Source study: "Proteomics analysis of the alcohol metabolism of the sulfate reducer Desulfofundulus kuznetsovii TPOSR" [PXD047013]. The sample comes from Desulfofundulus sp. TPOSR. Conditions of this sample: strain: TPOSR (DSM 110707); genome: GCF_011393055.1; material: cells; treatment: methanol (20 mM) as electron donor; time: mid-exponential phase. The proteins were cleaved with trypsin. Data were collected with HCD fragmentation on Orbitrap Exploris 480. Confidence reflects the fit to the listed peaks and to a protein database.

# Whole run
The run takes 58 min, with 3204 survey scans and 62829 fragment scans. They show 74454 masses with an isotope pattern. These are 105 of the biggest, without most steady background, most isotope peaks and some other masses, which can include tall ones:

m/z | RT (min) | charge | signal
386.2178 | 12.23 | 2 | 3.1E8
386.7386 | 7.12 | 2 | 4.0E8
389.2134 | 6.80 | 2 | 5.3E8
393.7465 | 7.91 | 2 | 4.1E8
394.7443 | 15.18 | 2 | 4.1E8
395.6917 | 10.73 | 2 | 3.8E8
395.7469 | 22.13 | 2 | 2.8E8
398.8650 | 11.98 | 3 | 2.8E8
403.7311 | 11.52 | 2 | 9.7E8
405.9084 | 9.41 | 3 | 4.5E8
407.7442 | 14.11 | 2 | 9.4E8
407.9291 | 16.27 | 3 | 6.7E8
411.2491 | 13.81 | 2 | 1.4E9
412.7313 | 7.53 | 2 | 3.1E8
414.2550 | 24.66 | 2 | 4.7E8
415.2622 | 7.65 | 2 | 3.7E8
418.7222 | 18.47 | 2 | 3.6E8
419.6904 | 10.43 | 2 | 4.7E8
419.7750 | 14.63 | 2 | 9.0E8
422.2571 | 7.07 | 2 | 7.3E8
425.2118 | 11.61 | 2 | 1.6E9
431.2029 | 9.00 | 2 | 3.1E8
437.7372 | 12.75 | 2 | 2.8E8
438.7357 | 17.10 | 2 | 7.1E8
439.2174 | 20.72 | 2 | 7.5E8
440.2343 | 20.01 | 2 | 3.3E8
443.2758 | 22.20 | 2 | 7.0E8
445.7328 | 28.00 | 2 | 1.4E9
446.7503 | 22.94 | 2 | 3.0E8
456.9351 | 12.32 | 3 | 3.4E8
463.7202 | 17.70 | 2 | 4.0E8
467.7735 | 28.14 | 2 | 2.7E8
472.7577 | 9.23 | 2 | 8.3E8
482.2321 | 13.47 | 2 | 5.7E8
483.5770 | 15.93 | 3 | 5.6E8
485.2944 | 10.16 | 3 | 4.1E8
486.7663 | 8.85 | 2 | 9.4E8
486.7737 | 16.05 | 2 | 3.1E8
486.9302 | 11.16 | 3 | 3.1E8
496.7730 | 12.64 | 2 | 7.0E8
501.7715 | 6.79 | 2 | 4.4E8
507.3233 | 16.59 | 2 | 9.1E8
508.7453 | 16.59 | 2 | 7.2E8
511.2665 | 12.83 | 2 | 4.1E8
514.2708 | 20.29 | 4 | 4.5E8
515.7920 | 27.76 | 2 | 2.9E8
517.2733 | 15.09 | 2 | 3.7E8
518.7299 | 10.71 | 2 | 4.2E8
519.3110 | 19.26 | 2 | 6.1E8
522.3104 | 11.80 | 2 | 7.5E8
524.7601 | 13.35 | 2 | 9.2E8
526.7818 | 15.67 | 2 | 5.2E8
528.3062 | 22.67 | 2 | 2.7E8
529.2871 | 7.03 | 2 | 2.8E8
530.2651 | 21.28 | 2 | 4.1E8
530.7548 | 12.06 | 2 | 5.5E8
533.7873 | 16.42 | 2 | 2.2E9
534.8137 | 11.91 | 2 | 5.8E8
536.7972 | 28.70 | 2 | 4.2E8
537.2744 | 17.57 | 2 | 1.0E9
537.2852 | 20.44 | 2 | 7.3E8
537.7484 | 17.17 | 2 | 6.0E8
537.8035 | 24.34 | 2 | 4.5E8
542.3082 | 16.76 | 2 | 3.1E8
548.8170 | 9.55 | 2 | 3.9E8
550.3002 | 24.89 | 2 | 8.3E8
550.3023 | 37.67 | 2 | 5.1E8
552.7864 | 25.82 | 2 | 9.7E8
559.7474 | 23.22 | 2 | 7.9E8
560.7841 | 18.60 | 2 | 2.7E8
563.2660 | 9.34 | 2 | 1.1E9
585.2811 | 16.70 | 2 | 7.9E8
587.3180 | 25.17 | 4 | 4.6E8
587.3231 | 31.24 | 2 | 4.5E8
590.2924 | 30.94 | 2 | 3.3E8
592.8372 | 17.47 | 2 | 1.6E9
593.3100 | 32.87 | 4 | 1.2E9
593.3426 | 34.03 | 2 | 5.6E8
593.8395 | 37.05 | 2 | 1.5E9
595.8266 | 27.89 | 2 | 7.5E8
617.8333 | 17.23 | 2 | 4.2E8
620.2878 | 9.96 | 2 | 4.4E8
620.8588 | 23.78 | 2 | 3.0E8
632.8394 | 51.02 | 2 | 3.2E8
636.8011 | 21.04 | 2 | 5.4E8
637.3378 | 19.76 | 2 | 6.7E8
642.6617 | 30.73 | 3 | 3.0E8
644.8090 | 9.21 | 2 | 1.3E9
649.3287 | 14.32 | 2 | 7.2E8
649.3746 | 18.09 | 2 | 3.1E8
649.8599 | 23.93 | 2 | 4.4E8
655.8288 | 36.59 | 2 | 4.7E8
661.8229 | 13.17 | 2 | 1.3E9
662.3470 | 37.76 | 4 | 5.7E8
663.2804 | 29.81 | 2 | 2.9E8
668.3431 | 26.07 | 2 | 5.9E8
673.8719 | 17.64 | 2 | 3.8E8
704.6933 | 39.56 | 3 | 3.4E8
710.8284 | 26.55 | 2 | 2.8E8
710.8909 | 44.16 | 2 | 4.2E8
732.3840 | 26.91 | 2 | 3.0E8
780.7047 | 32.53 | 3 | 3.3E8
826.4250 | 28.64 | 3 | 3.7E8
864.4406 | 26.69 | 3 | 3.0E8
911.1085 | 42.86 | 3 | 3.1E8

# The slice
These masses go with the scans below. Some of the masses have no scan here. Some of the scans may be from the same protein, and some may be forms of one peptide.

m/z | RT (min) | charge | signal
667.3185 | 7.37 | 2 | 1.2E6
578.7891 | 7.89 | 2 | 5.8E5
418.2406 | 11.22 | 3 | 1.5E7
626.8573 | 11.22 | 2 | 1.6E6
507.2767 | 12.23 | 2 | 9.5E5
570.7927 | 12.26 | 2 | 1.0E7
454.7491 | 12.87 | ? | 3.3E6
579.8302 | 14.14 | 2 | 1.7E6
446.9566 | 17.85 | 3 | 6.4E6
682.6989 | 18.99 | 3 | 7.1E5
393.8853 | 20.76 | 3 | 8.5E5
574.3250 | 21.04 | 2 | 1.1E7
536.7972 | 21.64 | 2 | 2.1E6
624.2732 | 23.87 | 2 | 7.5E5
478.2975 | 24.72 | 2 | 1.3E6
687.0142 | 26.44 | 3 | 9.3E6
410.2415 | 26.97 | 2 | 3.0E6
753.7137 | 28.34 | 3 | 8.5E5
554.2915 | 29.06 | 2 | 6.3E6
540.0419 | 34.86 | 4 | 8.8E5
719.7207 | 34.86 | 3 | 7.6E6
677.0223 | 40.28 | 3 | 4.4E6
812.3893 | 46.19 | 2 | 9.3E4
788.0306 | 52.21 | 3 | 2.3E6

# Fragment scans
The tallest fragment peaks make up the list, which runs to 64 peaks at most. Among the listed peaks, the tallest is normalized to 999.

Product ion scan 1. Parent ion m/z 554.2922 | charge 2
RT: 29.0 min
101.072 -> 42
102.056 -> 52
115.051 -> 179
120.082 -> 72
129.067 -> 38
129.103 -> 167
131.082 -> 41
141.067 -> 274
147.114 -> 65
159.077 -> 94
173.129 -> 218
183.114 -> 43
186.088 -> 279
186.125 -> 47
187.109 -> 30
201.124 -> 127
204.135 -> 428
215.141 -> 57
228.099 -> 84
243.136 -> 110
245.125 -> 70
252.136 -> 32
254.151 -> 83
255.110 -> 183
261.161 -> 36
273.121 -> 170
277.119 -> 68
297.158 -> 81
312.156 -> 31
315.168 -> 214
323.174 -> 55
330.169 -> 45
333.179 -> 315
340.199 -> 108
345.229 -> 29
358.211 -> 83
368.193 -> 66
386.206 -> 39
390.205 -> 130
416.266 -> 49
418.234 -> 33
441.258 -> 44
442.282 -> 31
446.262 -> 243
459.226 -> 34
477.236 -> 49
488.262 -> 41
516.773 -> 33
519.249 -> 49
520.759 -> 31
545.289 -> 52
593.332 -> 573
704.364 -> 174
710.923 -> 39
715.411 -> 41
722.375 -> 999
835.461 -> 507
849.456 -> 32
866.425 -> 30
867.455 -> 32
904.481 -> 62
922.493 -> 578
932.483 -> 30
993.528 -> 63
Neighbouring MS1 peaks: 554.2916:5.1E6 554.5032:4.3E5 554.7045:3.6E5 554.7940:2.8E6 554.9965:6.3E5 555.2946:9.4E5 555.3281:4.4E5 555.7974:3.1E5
Annotation: 147.114 is y1 +K | 204.135 is y2 +G | 333.179 is y3 +E | 446.262 is y4 +L | 593.332 is y5 +F | 722.375 is y6 +E | 835.461 is y7 +L | 418.234 is y7++ | 922.493 is y8 +S | 993.528 is y9 +A | 115.051 is b2 +GG | 186.088 is b3 +A | 273.121 is b4 +S | 386.206 is b5 +L | 129.103 is y1-H2O | 186.125 is y2-H2O | 187.109 is y2-NH3 | 315.168 is y3-H2O | 704.364 is y6-H2O | 904.481 is y8-H2O | 488.262 is y9-H2O++ | 516.773 is y10-H2O++ | 255.110 is b4-H2O | 368.193 is b5-H2O | 245.125 is a4 | 358.211 is a5 | 545.289 is parent-H2O++ | 101.072 is int(GA-CO) | 129.067 is int(GA) | 131.082 is int(AS-CO) | 141.067 is int(AS-H2O) | 159.077 is int(AS) | 173.129 is int(SL-CO) | 183.114 is int(SL-H2O) | 201.124 is int(SL) | 215.141 is int(LE-CO) | 243.136 is int(LE) | 261.161 is int(FL) | 277.119 is int(EF) | 312.156 is int(SLE-H2O) | 330.169 is int(SLE) | 390.205 is int(LEF) | 477.236 is int(SLEF) | 519.249 is int(EFLE) | 102.056 is imm. E | 120.082 is imm. F
Candidate sequences:
1) GGASLEFLEGK: secure, 99%

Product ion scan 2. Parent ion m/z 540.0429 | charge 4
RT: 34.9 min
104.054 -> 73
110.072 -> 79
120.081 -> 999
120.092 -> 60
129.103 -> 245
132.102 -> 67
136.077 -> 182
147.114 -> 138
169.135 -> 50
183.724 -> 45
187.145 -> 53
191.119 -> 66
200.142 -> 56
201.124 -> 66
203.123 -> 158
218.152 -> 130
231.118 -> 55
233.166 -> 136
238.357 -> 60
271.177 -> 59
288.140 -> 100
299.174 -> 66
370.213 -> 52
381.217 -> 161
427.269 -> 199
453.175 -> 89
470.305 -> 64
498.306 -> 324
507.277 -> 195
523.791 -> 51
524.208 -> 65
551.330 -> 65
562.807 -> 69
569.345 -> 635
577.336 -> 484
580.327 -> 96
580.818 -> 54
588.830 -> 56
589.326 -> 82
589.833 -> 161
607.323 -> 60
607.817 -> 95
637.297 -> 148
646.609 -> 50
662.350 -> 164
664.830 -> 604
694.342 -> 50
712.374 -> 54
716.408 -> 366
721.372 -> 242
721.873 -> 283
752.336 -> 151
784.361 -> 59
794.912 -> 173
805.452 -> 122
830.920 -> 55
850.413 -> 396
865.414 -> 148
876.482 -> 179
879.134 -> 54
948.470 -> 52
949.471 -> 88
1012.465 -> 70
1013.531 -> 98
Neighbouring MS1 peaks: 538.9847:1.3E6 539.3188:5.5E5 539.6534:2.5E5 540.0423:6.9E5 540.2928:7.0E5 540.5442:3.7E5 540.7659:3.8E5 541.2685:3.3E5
Annotation: 147.114 is y1 +K | 218.152 is y2 +A | 381.217 is y3 +Y | 577.336 is y5 +PV | 805.452 is y7 +LD | 876.482 is y8 +A | 1013.531 is y9 +H | 507.277 is y9++ | 607.323 is y11++ +AE | 664.830 is y12++ +D | 721.372 is y13++ +I | 794.912 is y14++ +F | 200.142 is b2 +KA | 427.269 is b5 +GGI | 498.306 is b6 +A | 569.345 is b7 +A | 716.408 is b8 +F | 129.103 is y1-H2O | 201.124 is y2-NH3 | 712.374 is y13-H2O++ | 551.330 is b7-H2O | 830.920 is b17-NH3++ | 299.174 is int(AGGI) | 453.175 is int(DAEH) | 110.072 is imm. H | 120.081 is imm. F | 136.077 is imm. Y | 721.873 is y13++ M+1
Candidate sequences:
1) KAGGIAAFIDAEHALDPVYAK: secure, 99%

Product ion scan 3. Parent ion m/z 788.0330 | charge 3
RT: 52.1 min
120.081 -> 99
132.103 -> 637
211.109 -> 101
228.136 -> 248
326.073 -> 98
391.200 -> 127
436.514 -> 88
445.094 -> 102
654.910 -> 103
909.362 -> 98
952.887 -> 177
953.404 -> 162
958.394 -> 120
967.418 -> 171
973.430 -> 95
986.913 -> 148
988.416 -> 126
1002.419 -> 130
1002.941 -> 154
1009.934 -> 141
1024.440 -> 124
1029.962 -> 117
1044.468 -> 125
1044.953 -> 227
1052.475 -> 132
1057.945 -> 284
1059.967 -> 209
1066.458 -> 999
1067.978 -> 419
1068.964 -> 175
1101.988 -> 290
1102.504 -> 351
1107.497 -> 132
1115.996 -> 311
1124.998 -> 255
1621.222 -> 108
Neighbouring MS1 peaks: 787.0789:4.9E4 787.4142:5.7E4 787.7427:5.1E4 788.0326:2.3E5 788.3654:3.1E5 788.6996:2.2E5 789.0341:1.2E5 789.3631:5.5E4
Annotation: none
Candidate sequences: unknown

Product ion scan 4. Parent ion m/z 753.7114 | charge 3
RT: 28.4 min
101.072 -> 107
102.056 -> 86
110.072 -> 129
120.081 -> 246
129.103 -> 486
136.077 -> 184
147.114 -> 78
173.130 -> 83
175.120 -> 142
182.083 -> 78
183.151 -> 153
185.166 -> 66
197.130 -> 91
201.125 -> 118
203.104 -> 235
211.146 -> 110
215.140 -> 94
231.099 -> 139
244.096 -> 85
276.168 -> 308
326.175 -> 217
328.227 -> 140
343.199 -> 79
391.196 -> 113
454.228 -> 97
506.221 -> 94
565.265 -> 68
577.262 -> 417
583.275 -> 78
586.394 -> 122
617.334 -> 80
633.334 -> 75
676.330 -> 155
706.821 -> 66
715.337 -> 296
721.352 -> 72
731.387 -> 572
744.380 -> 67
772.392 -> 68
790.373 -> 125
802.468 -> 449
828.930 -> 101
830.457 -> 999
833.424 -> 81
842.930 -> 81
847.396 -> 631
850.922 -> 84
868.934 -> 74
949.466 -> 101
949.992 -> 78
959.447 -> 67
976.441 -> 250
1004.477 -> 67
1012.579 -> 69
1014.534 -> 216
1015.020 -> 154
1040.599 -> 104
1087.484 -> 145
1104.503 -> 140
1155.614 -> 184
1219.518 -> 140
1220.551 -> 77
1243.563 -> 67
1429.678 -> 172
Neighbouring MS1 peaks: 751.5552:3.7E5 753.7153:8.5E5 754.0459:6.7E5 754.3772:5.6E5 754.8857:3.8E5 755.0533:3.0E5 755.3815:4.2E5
Annotation: 175.120 is y1 +R | 276.168 is y2 +T | 391.196 is y3 +D | 506.221 is y4 +D | 577.262 is y5 +A | 676.330 is y6 +V | 790.373 is y7 +N | 847.396 is y8 +G | 976.441 is y9 +E | 1104.503 is y10 +Q | 1219.518 is y11 +D | 1429.678 is y13 +PL | 715.337 is y13++ | 731.387 is b6 | 830.457 is b7 +V | 1040.599 is b9 +PL | 1155.614 is b10 +D | 1087.484 is y10-NH3 | 706.821 is y13-NH3++ | 633.334 is b11-H2O++ | 833.424 is b15-NH3++ | 868.934 is b16-NH3++ | 183.151 is int(PL-CO) | 197.130 is int(VP) | 211.146 is int(PL) | 244.096 is int(DQ) | 326.175 is int(PLD) | 583.275 is int(PLDQE) | 101.072 is imm. Q | 102.056 is imm. E | 120.081 is imm. F
Candidate sequences:
1) VRVDFNVPLDQEGNVADDTR: secure, 99%

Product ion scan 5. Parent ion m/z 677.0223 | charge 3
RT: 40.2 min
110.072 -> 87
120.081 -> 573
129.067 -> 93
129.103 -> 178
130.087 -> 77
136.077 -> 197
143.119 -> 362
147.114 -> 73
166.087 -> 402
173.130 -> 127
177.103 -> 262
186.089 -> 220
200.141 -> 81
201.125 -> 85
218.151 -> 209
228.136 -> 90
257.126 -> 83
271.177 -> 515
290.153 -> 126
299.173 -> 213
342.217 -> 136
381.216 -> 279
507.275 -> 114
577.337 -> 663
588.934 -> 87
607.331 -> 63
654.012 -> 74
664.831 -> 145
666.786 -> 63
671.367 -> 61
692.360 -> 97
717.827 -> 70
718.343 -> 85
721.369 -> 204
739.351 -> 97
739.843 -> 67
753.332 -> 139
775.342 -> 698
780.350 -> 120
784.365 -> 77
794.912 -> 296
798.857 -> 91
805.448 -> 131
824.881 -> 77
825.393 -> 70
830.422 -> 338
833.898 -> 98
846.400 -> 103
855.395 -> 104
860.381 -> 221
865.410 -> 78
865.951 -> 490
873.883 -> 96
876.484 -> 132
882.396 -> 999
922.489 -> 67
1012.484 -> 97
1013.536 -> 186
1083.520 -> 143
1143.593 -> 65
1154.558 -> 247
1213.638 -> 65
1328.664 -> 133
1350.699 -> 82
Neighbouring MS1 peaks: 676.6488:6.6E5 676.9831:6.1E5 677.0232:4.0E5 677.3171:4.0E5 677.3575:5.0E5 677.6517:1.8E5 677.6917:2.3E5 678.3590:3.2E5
Relative to scan 2, the neutral mass is about 128.10 Da lighter. The peaks in common include that scan's y5, y7, y8, y9, y9++, y12++, y13++ and y14++. Moved by the same mass: that scan's b5 to 299.173 (b4 here).
Annotation: 147.114 is y1 +K | 218.151 is y2 +A | 381.216 is y3 +Y | 577.337 is y5 +PV | 692.360 is y6 +D | 805.448 is y7 +L | 876.484 is y8 +A | 1013.536 is y9 +H | 507.275 is y9++ | 1213.638 is y11 +AE | 1328.664 is y12 +D | 664.831 is y12++ | 721.369 is y13++ +I | 794.912 is y14++ +F | 830.422 is y15++ +A | 865.951 is y16++ +A | 922.489 is y17++ +I | 129.067 is b2 +AG | 186.089 is b3 +G | 299.173 is b4 +I | 129.103 is y1-H2O | 130.087 is y1-NH3 | 200.141 is y2-H2O | 201.125 is y2-NH3 | 271.177 is a4 | 228.136 is int(GGI) | 290.153 is int(AAF) | 110.072 is imm. H | 120.081 is imm. F | 136.077 is imm. Y
Candidate sequences:
1) AGGIAAFIDAEHALDPVYAK: secure, 99%

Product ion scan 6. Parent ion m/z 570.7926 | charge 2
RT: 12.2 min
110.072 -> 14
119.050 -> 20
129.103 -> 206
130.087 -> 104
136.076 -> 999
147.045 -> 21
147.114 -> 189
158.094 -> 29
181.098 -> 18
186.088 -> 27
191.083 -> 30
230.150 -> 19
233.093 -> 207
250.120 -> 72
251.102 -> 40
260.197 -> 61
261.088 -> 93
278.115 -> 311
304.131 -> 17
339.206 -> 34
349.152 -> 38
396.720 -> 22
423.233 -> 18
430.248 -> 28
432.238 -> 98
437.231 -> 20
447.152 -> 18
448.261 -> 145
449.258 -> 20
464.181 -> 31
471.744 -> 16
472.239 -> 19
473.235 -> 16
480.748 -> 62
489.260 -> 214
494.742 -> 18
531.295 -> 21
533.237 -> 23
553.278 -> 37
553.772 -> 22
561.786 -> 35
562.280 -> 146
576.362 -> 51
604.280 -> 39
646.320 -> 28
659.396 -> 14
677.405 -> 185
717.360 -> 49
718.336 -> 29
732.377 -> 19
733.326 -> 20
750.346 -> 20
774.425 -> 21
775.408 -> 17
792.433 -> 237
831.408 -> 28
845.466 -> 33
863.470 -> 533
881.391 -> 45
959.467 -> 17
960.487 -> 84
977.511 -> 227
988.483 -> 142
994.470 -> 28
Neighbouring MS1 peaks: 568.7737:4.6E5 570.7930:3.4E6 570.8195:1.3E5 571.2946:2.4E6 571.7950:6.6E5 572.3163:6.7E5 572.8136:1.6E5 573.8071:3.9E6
Annotation: 147.114 is y1 +K | 260.197 is y2 +L | 448.261 is y4 +GM | 576.362 is y5 +K | 677.405 is y6 +T | 339.206 is y6++ | 792.433 is y7 +D | 396.720 is y7++ | 863.470 is y8 +A | 432.238 is y8++ | 977.511 is y9 +N | 489.260 is y9++ | 278.115 is b2 +YN | 349.152 is b3 +A | 464.181 is b4 +D | 750.346 is b7 +TKG | 881.391 is b8 +M | 994.470 is b9 +L | 129.103 is y1-H2O | 130.087 is y1-NH3 | 430.248 is y4-H2O | 659.396 is y6-H2O | 774.425 is y7-H2O | 775.408 is y7-NH3 | 845.466 is y8-H2O | 423.233 is y8-H2O++ | 960.487 is y9-NH3 | 480.748 is y9-NH3++ | 261.088 is b2-NH3 | 447.152 is b4-NH3 | 733.326 is b7-NH3 | 250.120 is a2 | 561.786 is parent-H2O++ | 562.280 is parent-NH3++ | 158.094 is int(NA-CO) | 186.088 is int(NA) | 230.150 is int(TK) | 136.076 is imm. Y
Candidate sequences:
1) YNADTKGMLK: secure, 99%

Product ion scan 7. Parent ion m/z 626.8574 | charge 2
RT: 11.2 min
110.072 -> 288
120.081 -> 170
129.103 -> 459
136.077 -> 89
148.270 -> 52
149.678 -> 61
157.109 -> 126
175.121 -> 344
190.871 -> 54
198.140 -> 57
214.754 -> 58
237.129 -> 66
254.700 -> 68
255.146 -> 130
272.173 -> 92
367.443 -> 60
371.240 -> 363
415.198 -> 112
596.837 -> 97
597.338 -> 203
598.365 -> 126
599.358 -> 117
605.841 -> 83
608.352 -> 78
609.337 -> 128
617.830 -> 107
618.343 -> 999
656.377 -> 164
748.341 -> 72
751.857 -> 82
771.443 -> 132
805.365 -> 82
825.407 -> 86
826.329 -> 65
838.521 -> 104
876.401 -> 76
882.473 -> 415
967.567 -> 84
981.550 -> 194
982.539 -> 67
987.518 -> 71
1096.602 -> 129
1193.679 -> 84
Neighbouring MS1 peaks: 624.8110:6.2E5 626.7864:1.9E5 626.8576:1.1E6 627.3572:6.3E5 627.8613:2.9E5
Annotation: 175.121 is y1 +R | 272.173 is y2 +P | 371.240 is y3 +V | 597.338 is y5 +PE | 838.521 is y7 +LK | 967.567 is y8 +E | 1096.602 is y9 +E | 415.198 is b3 +REE | 656.377 is b5 +LK | 882.473 is b7 +PE | 981.550 is b8 +V | 157.109 is y1-H2O | 255.146 is y2-NH3 | 618.343 is parent-NH3++
Candidate sequences:
1) REELKPEVPR: secure, 99%

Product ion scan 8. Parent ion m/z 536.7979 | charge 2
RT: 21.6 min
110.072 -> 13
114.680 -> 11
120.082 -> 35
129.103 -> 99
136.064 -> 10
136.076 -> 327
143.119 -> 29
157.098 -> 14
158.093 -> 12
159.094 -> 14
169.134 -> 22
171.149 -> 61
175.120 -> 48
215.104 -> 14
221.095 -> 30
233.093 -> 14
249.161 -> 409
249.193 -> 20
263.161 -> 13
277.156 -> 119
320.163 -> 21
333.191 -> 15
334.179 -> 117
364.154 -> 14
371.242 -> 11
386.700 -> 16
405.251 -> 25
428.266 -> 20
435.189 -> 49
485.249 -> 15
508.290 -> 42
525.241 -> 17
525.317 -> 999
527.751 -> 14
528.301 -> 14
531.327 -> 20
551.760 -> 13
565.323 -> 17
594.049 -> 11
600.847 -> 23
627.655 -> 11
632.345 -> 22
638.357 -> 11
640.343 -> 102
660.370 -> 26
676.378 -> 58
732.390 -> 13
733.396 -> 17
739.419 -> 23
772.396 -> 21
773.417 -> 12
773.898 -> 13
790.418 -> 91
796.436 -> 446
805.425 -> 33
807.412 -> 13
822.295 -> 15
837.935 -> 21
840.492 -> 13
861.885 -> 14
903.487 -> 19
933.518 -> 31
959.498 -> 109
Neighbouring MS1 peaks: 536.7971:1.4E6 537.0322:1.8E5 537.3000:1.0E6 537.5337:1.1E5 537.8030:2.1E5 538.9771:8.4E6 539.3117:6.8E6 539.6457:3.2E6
Annotation: 175.120 is y1 +R | 371.242 is y3 +PV | 428.266 is y4 +G | 525.317 is y5 +P | 263.161 is y5++ | 640.343 is y6 +D | 739.419 is y7 +V | 796.436 is y8 +G | 959.498 is y9 +Y | 277.156 is b2 +LY | 334.179 is b3 +G | 158.093 is y1-NH3 | 508.290 is y5-NH3 | 249.161 is a2 | 129.103 is int(GV-CO) | 157.098 is int(GV) | 215.104 is int(VD) | 221.095 is int(YG) | 320.163 is int(YGV) | 435.189 is int(YGVD) | 136.076 is imm. Y
Candidate sequences:
1) LYGVDPGPVR: secure, 99%

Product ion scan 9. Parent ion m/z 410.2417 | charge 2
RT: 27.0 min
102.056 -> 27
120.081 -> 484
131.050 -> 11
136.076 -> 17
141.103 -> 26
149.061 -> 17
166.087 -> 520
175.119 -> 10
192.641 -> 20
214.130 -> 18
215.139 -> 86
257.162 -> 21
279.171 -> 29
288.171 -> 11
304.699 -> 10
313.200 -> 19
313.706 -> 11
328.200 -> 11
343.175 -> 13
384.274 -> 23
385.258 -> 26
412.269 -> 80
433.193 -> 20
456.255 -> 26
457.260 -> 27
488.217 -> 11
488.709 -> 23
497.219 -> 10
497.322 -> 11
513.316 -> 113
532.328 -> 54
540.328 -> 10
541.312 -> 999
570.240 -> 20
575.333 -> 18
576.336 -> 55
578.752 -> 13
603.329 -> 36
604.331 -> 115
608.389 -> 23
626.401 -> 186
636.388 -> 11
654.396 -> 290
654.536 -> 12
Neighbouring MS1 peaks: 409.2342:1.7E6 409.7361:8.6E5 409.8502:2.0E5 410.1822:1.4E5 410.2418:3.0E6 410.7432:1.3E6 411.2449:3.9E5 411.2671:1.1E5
Annotation: 166.087 is y1 +F | 279.171 is y2 +I | 214.130 is b2 +GR | 313.200 is b3 +V | 412.269 is b4 +V | 541.312 is b5 +E | 654.396 is b6 +I | 636.388 is b6-H2O | 384.274 is a4 | 513.316 is a5 | 626.401 is a6 | 102.056 is imm. E | 120.081 is imm. F
Candidate sequences:
1) GRVVEIF: probable, 95%

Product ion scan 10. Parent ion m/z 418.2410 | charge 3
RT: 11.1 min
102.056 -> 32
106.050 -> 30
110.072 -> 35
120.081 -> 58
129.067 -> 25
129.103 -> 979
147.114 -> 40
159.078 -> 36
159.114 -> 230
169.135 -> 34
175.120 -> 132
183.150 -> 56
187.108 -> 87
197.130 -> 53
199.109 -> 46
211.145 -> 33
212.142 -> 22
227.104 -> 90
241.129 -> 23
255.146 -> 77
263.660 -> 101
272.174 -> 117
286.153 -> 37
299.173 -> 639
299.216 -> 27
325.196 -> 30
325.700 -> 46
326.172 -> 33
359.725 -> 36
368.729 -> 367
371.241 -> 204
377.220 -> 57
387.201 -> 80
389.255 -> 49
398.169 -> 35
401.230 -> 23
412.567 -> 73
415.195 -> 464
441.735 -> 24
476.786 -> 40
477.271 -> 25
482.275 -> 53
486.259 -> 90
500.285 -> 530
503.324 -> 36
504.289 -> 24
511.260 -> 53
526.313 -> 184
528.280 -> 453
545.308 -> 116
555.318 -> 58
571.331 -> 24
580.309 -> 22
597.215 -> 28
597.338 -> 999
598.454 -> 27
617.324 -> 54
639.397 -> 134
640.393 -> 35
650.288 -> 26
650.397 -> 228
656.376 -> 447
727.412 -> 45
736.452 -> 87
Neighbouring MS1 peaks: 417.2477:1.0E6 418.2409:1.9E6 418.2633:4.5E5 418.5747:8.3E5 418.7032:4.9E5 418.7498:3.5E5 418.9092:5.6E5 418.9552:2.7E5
The same neutral mass as scan 7, in a different charge state and at about the same time. Shared peaks include scan 7's b3, b5, y1, y2, y3 and y5.
Annotation: 175.120 is y1 +R | 272.174 is y2 +P | 371.241 is y3 +V | 500.285 is y4 +E | 597.338 is y5 +P | 299.173 is y5++ | 286.153 is b2 +RE | 415.195 is b3 +E | 528.280 is b4 +L | 656.376 is b5 +K | 377.220 is b6++ +P | 441.735 is b7++ +E | 255.146 is y2-NH3 | 482.275 is y4-H2O | 580.309 is y5-NH3 | 398.169 is b3-NH3 | 387.201 is a3 | 412.567 is parent-NH3+++ | 169.135 is int(VP-CO) | 197.130 is int(VP) | 199.109 is int(PE-CO) | 227.104 is int(PE) | 326.172 is int(PEV) | 102.056 is imm. E
Candidate sequences:
1) REELKPEVPR: secure, 99%

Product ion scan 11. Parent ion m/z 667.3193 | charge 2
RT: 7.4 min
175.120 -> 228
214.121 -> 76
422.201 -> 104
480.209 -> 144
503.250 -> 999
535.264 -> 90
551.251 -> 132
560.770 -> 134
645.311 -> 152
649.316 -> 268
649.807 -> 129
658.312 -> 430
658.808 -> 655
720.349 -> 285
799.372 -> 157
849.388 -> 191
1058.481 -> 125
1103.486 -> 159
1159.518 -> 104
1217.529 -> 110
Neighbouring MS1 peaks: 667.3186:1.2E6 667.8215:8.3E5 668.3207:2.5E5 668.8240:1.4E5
Annotation: 175.120 is y1 +R | 535.264 is y4 +MQT | 649.316 is y5 +N | 720.349 is y6 +A | 849.388 is y7 +E | 503.250 is y8++ +R | 560.770 is y9++ +D | 214.121 is b2 +VN | 799.372 is b7 | 1058.481 is b9 +MQ | 1159.518 is b10 +T | 1103.486 is y9-NH3 | 1217.529 is y10-NH3 | 658.312 is parent-H2O++ | 658.808 is parent-NH3++
Candidate sequences:
1) VNDREANMQTR: secure, 99%

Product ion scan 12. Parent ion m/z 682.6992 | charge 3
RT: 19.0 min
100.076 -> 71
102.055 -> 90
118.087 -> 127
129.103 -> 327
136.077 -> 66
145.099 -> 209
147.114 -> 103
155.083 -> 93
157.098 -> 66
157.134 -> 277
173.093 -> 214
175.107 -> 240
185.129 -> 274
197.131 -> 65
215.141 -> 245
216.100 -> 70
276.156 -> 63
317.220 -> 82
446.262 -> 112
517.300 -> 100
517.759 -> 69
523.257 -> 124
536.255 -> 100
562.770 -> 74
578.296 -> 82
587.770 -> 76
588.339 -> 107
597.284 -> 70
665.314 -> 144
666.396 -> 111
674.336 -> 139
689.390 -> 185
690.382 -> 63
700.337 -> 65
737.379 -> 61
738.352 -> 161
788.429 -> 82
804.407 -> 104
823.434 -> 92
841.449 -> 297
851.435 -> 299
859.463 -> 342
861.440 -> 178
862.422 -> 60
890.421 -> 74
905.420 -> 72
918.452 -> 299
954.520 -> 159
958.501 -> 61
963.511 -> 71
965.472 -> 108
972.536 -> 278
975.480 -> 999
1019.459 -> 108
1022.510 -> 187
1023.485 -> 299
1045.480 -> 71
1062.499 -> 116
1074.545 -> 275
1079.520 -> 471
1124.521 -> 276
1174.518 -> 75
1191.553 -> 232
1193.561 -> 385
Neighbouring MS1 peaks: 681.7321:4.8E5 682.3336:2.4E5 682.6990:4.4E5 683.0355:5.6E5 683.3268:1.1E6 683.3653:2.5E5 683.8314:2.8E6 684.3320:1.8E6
Annotation: 147.114 is y1 +K | 276.156 is y2 +E | 446.262 is y4 +AV | 517.300 is y5 +A | 588.339 is y6 +A | 689.390 is y7 +T | 804.407 is y8 +D | 861.440 is y9 +G | 918.452 is y10 +G | 975.480 is y11 +G | 1074.545 is y12 +V | 185.129 is b2 +AL | 859.463 is b9 | 972.536 is b10 +I | 129.103 is y1-H2O | 841.449 is b9-H2O | 954.520 is b10-H2O | 157.134 is a2 | 102.055 is imm. E
Candidate sequences:
1) ALADSKATTIVGGGDTAAAVEK: secure, 99%

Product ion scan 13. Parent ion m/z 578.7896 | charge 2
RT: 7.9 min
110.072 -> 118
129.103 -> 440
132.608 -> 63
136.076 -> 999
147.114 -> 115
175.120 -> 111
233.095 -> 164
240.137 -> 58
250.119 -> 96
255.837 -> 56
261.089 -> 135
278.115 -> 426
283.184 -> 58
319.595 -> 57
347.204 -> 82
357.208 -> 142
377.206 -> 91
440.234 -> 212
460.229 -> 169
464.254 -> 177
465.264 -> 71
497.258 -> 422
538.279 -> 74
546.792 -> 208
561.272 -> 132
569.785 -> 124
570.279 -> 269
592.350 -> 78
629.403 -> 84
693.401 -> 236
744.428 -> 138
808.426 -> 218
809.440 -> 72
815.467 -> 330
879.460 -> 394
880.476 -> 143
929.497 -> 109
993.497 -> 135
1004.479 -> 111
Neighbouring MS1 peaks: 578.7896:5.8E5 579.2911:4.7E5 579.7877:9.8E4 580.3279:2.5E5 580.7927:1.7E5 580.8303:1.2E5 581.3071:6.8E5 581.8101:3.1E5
Compared with scan 6, the neutral mass is about 15.99 Da heavier. Recurring here: scan 6's b2 and y1. Shifted by that mass, divided by the ion's charge: scan 6's y4 to 464.254, y5 to 592.350, y6 to 693.401, y6++ to 347.204, y7 to 808.426.
Annotation: 147.114 is y1 +K | 464.254 is y4 +GM[Oxidation]L | 592.350 is y5 +K | 693.401 is y6 +T | 347.204 is y6++ | 808.426 is y7 +D | 879.460 is y8 +A | 440.234 is y8++ | 993.497 is y9 +N | 497.258 is y9++ | 278.115 is b2 +YN | 129.103 is y1-H2O | 629.403 is y6-CH4SO | 744.428 is y7-CH4SO | 815.467 is y8-CH4SO | 261.089 is b2-NH3 | 250.119 is a2 | 546.792 is parent-CH4SO++ | 569.785 is parent-H2O++ | 570.279 is parent-NH3++ | 136.076 is imm. Y
Candidate sequences:
1) YNADTKGM[Oxidation]LK: secure, 99%

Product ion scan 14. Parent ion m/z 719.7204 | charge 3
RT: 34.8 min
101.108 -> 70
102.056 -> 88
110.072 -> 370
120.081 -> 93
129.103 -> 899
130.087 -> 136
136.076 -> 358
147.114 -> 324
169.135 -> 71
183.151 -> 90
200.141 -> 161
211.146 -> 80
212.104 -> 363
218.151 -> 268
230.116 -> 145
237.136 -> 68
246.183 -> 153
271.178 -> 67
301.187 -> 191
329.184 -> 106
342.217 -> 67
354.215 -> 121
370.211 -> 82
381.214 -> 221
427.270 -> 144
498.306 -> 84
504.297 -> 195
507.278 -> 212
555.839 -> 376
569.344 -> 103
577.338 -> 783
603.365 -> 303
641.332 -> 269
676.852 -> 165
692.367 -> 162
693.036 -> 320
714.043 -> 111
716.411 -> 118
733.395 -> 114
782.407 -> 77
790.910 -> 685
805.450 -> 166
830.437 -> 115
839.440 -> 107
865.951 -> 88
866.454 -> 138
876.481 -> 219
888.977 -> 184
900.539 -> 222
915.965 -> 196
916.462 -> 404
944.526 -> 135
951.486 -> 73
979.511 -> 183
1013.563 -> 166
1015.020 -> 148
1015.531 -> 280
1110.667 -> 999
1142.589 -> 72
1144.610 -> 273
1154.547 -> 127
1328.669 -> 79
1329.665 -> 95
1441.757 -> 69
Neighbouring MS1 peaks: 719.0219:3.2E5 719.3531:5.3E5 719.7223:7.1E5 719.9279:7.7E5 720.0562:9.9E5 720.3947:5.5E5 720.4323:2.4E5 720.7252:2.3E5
The same neutral mass as scan 2, at another charge and at about the same time. Shared peaks include that scan's b8, y1, y2, y3, y5, y7, y8 and y9++.
Annotation: 147.114 is y1 +K | 218.151 is y2 +A | 381.214 is y3 +Y | 577.338 is y5 +PV | 692.367 is y6 +D | 805.450 is y7 +L | 876.481 is y8 +A | 1013.563 is y9 +H | 507.278 is y9++ | 1142.589 is y10 +E | 1328.669 is y12 +DA | 1441.757 is y13 +I | 830.437 is y15++ +AF | 865.951 is y16++ +A | 979.511 is y19++ +GGI | 1015.020 is y20++ +A | 200.141 is b2 +KA | 427.270 is b5 +GGI | 498.306 is b6 +A | 569.344 is b7 +A | 716.411 is b8 +F | 944.526 is b10 +ID | 1144.610 is b12 +AE | 641.332 is b13++ +H | 676.852 is b14++ +A | 733.395 is b15++ +L | 790.910 is b16++ +D | 839.440 is b17++ +P | 888.977 is b18++ +V | 129.103 is y1-H2O | 130.087 is y1-NH3 | 782.407 is b16-NH3++ | 101.108 is a1 | 714.043 is parent-NH3+++ | 102.056 is imm. E | 110.072 is imm. H | 120.081 is imm. F | 136.076 is imm. Y | 866.454 is y16++ M+1 | 1329.665 is y12 M+1
Candidate sequences:
1) KAGGIAAFIDAEHALDPVYAK: secure, 99%

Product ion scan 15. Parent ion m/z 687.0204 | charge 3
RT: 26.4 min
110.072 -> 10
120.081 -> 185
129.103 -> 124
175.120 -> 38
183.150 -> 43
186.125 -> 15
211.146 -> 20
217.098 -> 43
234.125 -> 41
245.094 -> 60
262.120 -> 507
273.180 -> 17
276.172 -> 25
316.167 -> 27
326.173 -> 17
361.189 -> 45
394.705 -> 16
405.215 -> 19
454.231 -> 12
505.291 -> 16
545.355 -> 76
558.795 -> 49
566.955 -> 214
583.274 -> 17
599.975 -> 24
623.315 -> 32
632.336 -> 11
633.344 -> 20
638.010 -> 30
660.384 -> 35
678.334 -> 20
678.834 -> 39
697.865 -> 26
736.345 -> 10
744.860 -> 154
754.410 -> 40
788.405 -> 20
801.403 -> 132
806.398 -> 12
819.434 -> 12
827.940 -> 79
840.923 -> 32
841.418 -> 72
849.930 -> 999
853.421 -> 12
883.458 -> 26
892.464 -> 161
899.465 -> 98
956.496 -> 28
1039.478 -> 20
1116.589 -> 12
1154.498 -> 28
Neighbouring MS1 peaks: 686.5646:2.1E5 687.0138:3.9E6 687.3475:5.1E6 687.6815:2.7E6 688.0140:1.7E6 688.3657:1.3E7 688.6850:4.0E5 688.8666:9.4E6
Annotation: 175.120 is y1 +R | 545.355 is y4 +TRI | 273.180 is y4++ | 660.384 is y5 +D | 1116.589 is y10 | 558.795 is y10++ | 623.315 is y11++ +E | 744.860 is y13++ +DQ | 801.403 is y14++ +L | 849.930 is y15++ +P | 566.955 is y15+++ | 899.465 is y16++ +V | 599.975 is y16+++ | 262.120 is b2 +FN | 361.189 is b3 +V | 678.834 is y12-NH3++ | 736.345 is y13-NH3++ | 840.923 is y15-H2O++ | 841.418 is y15-NH3++ | 245.094 is b2-NH3 | 234.125 is a2 | 183.150 is int(PL-CO) | 211.146 is int(PL) | 326.173 is int(PLD) | 454.231 is int(PLDQ) | 583.274 is int(PLDQE) | 120.081 is imm. F
Candidate sequences:
1) FNVPLDQEGNVADDTRIR: probable, 90%

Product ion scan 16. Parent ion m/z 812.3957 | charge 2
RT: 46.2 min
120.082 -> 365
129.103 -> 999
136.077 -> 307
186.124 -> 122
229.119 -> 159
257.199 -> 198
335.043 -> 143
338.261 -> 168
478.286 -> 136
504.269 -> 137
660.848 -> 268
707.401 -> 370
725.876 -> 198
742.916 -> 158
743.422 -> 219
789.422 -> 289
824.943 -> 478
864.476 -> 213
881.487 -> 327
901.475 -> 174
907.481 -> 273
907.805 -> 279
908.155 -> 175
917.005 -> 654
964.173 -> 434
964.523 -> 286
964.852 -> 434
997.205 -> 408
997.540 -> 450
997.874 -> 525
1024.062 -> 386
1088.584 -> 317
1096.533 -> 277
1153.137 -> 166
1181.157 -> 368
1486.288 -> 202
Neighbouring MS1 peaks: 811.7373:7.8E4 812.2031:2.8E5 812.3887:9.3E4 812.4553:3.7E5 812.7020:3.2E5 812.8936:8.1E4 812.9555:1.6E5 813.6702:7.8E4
Annotation: none
Candidate sequences: no reliable match

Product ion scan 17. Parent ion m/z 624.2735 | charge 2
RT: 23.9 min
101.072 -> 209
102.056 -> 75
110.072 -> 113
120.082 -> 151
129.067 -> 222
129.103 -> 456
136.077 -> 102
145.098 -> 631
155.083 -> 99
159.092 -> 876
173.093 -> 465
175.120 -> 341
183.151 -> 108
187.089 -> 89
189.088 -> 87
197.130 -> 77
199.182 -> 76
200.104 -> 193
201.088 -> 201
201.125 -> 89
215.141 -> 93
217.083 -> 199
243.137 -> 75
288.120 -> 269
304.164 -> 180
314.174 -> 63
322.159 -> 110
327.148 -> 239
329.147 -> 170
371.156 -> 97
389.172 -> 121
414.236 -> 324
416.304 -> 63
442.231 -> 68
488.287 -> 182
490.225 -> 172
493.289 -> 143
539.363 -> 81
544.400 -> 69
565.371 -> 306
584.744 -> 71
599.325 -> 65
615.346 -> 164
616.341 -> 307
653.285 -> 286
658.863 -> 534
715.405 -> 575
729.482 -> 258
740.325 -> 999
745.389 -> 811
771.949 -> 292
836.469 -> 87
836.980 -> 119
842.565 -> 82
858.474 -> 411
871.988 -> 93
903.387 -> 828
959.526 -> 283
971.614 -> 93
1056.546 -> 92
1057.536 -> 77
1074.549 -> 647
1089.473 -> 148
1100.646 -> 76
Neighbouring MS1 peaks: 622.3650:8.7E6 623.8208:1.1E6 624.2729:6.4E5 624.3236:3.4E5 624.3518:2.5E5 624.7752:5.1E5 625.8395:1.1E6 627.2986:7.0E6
Annotation: 175.120 is y1 +R | 304.164 is y2 +E | 490.225 is y4 +GE | 653.285 is y5 +Y | 327.148 is y5++ | 740.325 is y6 +S | 903.387 is y7 +Y | 1089.473 is y8 +W | 102.056 is imm. E | 136.077 is imm. Y | 159.092 is imm. W
Candidate sequences:
1) GTWYSYGEER: secure, 99%

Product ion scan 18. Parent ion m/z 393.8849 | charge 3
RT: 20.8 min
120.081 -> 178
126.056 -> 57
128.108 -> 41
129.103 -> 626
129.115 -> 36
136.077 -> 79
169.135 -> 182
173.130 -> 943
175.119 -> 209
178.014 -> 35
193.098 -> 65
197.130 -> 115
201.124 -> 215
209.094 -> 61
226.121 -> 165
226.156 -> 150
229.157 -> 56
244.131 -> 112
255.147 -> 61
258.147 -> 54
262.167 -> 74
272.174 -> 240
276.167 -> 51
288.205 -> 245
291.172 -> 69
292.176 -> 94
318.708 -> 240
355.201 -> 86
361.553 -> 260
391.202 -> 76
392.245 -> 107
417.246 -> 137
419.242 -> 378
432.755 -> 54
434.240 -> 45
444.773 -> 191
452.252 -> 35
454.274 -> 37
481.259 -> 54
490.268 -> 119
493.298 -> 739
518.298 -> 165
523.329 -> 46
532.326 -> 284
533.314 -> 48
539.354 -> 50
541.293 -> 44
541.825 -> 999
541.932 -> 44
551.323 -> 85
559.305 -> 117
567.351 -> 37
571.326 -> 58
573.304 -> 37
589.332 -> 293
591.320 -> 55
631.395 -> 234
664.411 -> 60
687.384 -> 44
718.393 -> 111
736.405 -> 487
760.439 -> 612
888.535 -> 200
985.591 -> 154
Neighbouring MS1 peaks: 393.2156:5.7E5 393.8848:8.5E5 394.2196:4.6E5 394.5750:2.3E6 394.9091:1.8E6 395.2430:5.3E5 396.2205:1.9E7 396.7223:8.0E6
Annotation: 175.119 is y1 +R | 288.205 is y2 +I | 417.246 is y3 +E | 518.298 is y4 +T | 589.332 is y5 +A | 736.405 is y6 +F | 432.755 is y7++ +K | 490.268 is y8++ +D | 201.124 is b2 +SL | 591.320 is b5 +DKF | 571.326 is y5-H2O | 718.393 is y6-H2O | 481.259 is y8-H2O++ | 573.304 is b5-H2O | 173.130 is a2 | 391.202 is int(DKF) | 120.081 is imm. F | 129.115 is imm. R
Candidate sequences:
1) SLDKFATEIR: secure, 99%

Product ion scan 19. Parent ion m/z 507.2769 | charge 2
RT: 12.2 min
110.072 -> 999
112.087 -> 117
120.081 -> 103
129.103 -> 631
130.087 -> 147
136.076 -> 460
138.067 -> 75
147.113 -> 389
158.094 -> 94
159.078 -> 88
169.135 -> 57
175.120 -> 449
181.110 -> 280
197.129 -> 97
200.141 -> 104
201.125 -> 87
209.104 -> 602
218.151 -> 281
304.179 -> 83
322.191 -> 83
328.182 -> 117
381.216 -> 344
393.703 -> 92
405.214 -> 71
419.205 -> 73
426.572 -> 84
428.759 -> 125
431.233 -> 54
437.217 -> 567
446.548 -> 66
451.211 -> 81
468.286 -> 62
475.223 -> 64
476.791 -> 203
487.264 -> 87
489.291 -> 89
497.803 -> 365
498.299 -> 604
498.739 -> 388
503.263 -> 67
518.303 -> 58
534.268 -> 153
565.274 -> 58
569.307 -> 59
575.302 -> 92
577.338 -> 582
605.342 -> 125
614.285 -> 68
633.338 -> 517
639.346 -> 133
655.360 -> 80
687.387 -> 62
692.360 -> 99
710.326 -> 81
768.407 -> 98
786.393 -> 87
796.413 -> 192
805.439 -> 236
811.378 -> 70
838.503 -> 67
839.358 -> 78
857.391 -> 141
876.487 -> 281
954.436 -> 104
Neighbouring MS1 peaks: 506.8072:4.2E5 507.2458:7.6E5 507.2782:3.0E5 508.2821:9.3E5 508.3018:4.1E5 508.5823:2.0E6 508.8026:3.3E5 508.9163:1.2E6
Relative to scan 5, this peptide measures about 1015.51 Da lighter. The peaks in common include scan 5's y1, y2, y3, y5, y6 and y8.
Annotation: 147.113 is y1 +K | 218.151 is y2 +A | 381.216 is y3 +Y | 577.338 is y5 +PV | 692.360 is y6 +D | 876.487 is y8 +AL | 209.104 is b2 +HA | 322.191 is b3 +L | 437.217 is b4 +D | 534.268 is b5 +P | 633.338 is b6 +V | 129.103 is y1-H2O | 130.087 is y1-NH3 | 200.141 is y2-H2O | 201.125 is y2-NH3 | 304.179 is b3-H2O | 419.205 is b4-H2O | 181.110 is a2 | 605.342 is a6 | 169.135 is int(PV-CO) | 197.129 is int(PV) | 431.233 is int(PVYA) | 475.223 is int(DPVY) | 110.072 is imm. H | 136.076 is imm. Y
Candidate sequences:
1) HALDPVYAK: secure, 99%

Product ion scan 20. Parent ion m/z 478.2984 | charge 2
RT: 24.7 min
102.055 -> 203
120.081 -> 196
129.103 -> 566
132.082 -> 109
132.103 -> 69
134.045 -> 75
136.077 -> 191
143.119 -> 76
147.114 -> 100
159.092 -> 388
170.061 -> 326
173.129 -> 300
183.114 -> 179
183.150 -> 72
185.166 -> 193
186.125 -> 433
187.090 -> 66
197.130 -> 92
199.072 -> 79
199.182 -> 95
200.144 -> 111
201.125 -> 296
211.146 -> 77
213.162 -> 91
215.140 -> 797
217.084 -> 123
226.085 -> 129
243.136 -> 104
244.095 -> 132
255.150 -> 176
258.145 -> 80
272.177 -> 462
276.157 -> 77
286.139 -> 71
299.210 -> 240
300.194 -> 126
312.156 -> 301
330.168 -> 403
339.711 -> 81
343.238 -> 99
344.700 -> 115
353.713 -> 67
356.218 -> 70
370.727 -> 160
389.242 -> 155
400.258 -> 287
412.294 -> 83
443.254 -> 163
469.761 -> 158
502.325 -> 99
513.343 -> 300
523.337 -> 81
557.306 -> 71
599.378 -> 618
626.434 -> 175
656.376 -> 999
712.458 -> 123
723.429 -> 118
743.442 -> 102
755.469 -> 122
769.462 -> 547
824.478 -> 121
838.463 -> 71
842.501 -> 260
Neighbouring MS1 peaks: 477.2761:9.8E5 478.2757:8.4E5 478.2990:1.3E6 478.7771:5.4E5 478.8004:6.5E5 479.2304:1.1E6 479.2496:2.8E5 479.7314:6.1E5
Annotation: 215.140 is y2 +PV | 343.238 is y3 +K | 400.258 is y4 +G | 513.343 is y5 +L | 626.434 is y6 +L | 755.469 is y7 +E | 842.501 is y8 +S | 201.125 is b2 +LS | 330.168 is b3 +E | 443.254 is b4 +L | 197.130 is y2-H2O | 183.114 is b2-H2O | 312.156 is b3-H2O | 173.129 is a2 | 299.210 is int(LGK) | 356.218 is int(ELL) | 412.294 is int(LLGK) | 102.055 is imm. E
Candidate sequences:
1) LSELLGKPV: secure, 99%

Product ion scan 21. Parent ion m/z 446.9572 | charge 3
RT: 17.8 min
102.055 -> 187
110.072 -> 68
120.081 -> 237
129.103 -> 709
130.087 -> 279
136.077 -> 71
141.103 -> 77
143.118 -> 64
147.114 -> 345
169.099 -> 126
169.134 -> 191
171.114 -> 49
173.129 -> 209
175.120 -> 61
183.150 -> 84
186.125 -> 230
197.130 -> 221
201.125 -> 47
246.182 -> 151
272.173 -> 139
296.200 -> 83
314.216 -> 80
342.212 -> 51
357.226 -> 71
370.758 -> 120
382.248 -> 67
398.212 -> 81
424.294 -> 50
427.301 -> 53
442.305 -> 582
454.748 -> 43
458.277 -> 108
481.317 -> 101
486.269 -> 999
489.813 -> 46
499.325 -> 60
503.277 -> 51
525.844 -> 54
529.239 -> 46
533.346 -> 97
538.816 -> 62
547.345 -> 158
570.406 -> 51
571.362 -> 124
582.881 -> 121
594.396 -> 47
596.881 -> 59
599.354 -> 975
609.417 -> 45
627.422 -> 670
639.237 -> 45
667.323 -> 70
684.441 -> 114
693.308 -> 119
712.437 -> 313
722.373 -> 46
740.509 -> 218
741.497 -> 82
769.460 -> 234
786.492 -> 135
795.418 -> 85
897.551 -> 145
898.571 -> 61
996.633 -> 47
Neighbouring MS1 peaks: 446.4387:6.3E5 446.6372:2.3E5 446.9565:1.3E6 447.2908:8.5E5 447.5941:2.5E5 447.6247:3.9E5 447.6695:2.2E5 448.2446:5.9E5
Annotation: 147.114 is y1 +K | 246.182 is y2 +V | 173.129 is y3++ +V | 442.305 is y4 +P | 570.406 is y5 +K | 627.422 is y6 +G | 314.216 is y6++ | 740.509 is y7 +L | 370.758 is y7++ | 427.301 is y8++ +L | 357.226 is b3 +RLS | 486.269 is b4 +E | 599.354 is b5 +L | 712.437 is b6 +L | 769.460 is b7 +G | 897.551 is b8 +K | 547.345 is b10++ +PV | 596.881 is b11++ +V | 129.103 is y1-H2O | 130.087 is y1-NH3 | 424.294 is y4-H2O | 582.881 is y11-H2O++ | 458.277 is a4 | 571.362 is a5 | 684.441 is a6 | 143.118 is int(LG-CO) | 169.134 is int(PV-CO) | 171.114 is int(LG) | 186.125 is int(GK) | 197.130 is int(PV) | 201.125 is int(LS) | 296.200 is int(PVV) | 382.248 is int(GKPV) | 102.055 is imm. E
Candidate sequences:
1) RLSELLGKPVVK: secure, 99%

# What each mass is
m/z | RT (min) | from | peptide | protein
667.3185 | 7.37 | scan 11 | VNDREANMQTR | Cell division protein FtsA (A0A1M6AJ47)
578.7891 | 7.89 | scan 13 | YNADTKGM[Oxidation]LK | Bifunctional phosphoglucose/phosphomannose isomerase (A0A1M6C3N7)
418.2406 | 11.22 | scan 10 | REELKPEVPR | Bifunctional phosphoglucose/phosphomannose isomerase (A0A1M6C3N7)
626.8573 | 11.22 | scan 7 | REELKPEVPR | Bifunctional phosphoglucose/phosphomannose isomerase (A0A1M6C3N7)
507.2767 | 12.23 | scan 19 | HALDPVYAK | recA
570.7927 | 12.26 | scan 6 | YNADTKGMLK | Bifunctional phosphoglucose/phosphomannose isomerase (A0A1M6C3N7)
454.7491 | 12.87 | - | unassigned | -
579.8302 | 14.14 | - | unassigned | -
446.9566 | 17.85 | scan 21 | RLSELLGKPVVK | pgk
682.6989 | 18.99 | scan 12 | ALADSKATTIVGGGDTAAAVEK | pgk
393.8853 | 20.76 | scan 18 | SLDKFATEIR | Adenylosuccinate lyase (A0A6N7IVJ5)
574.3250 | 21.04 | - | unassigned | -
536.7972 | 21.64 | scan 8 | LYGVDPGPVR | Bifunctional phosphoglucose/phosphomannose isomerase (A0A1M6C3N7)
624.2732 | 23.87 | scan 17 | GTWYSYGEER | recA
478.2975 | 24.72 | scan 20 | LSELLGKPV | pgk
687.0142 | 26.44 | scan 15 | FNVPLDQEGNVADDTRIR | pgk
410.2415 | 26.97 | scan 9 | GRVVEIF | recA
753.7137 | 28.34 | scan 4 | VRVDFNVPLDQEGNVADDTR | pgk
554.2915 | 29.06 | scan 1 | GGASLEFLEGK | pgk
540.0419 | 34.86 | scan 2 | KAGGIAAFIDAEHALDPVYAK | recA
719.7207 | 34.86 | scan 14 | KAGGIAAFIDAEHALDPVYAK | recA
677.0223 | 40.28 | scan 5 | AGGIAAFIDAEHALDPVYAK | recA
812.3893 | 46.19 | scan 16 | unassigned | -
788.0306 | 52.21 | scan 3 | unassigned | -

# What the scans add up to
- Scans 1, 4, 12, 15, 20 and 21: 6 peptides of Phosphoglycerate kinase (pgk, A0A1M6C497, Desulfofundulus thermosubterraneus). These scans cover residues 17-38, 79-90, 337-358 and 372-382 of its 395 residues.
- Scans 2, 5, 9, 14, 17 and 19: 5 peptides of Protein RecA (recA, A0A1M6B8S5, Desulfofundulus thermosubterraneus). These scans cover residues 73-79, 99-119 and 302-311 of its 358 residues.
- Scans 6, 7, 8, 10 and 13: 3 peptides of Bifunctional phosphoglucose/phosphomannose isomerase (SAMN02745219_00584, A0A1M6C3N7, Desulfofundulus thermosubterraneus). These scans cover residues 11-20, 189-198 and 332-341 of its 353 residues.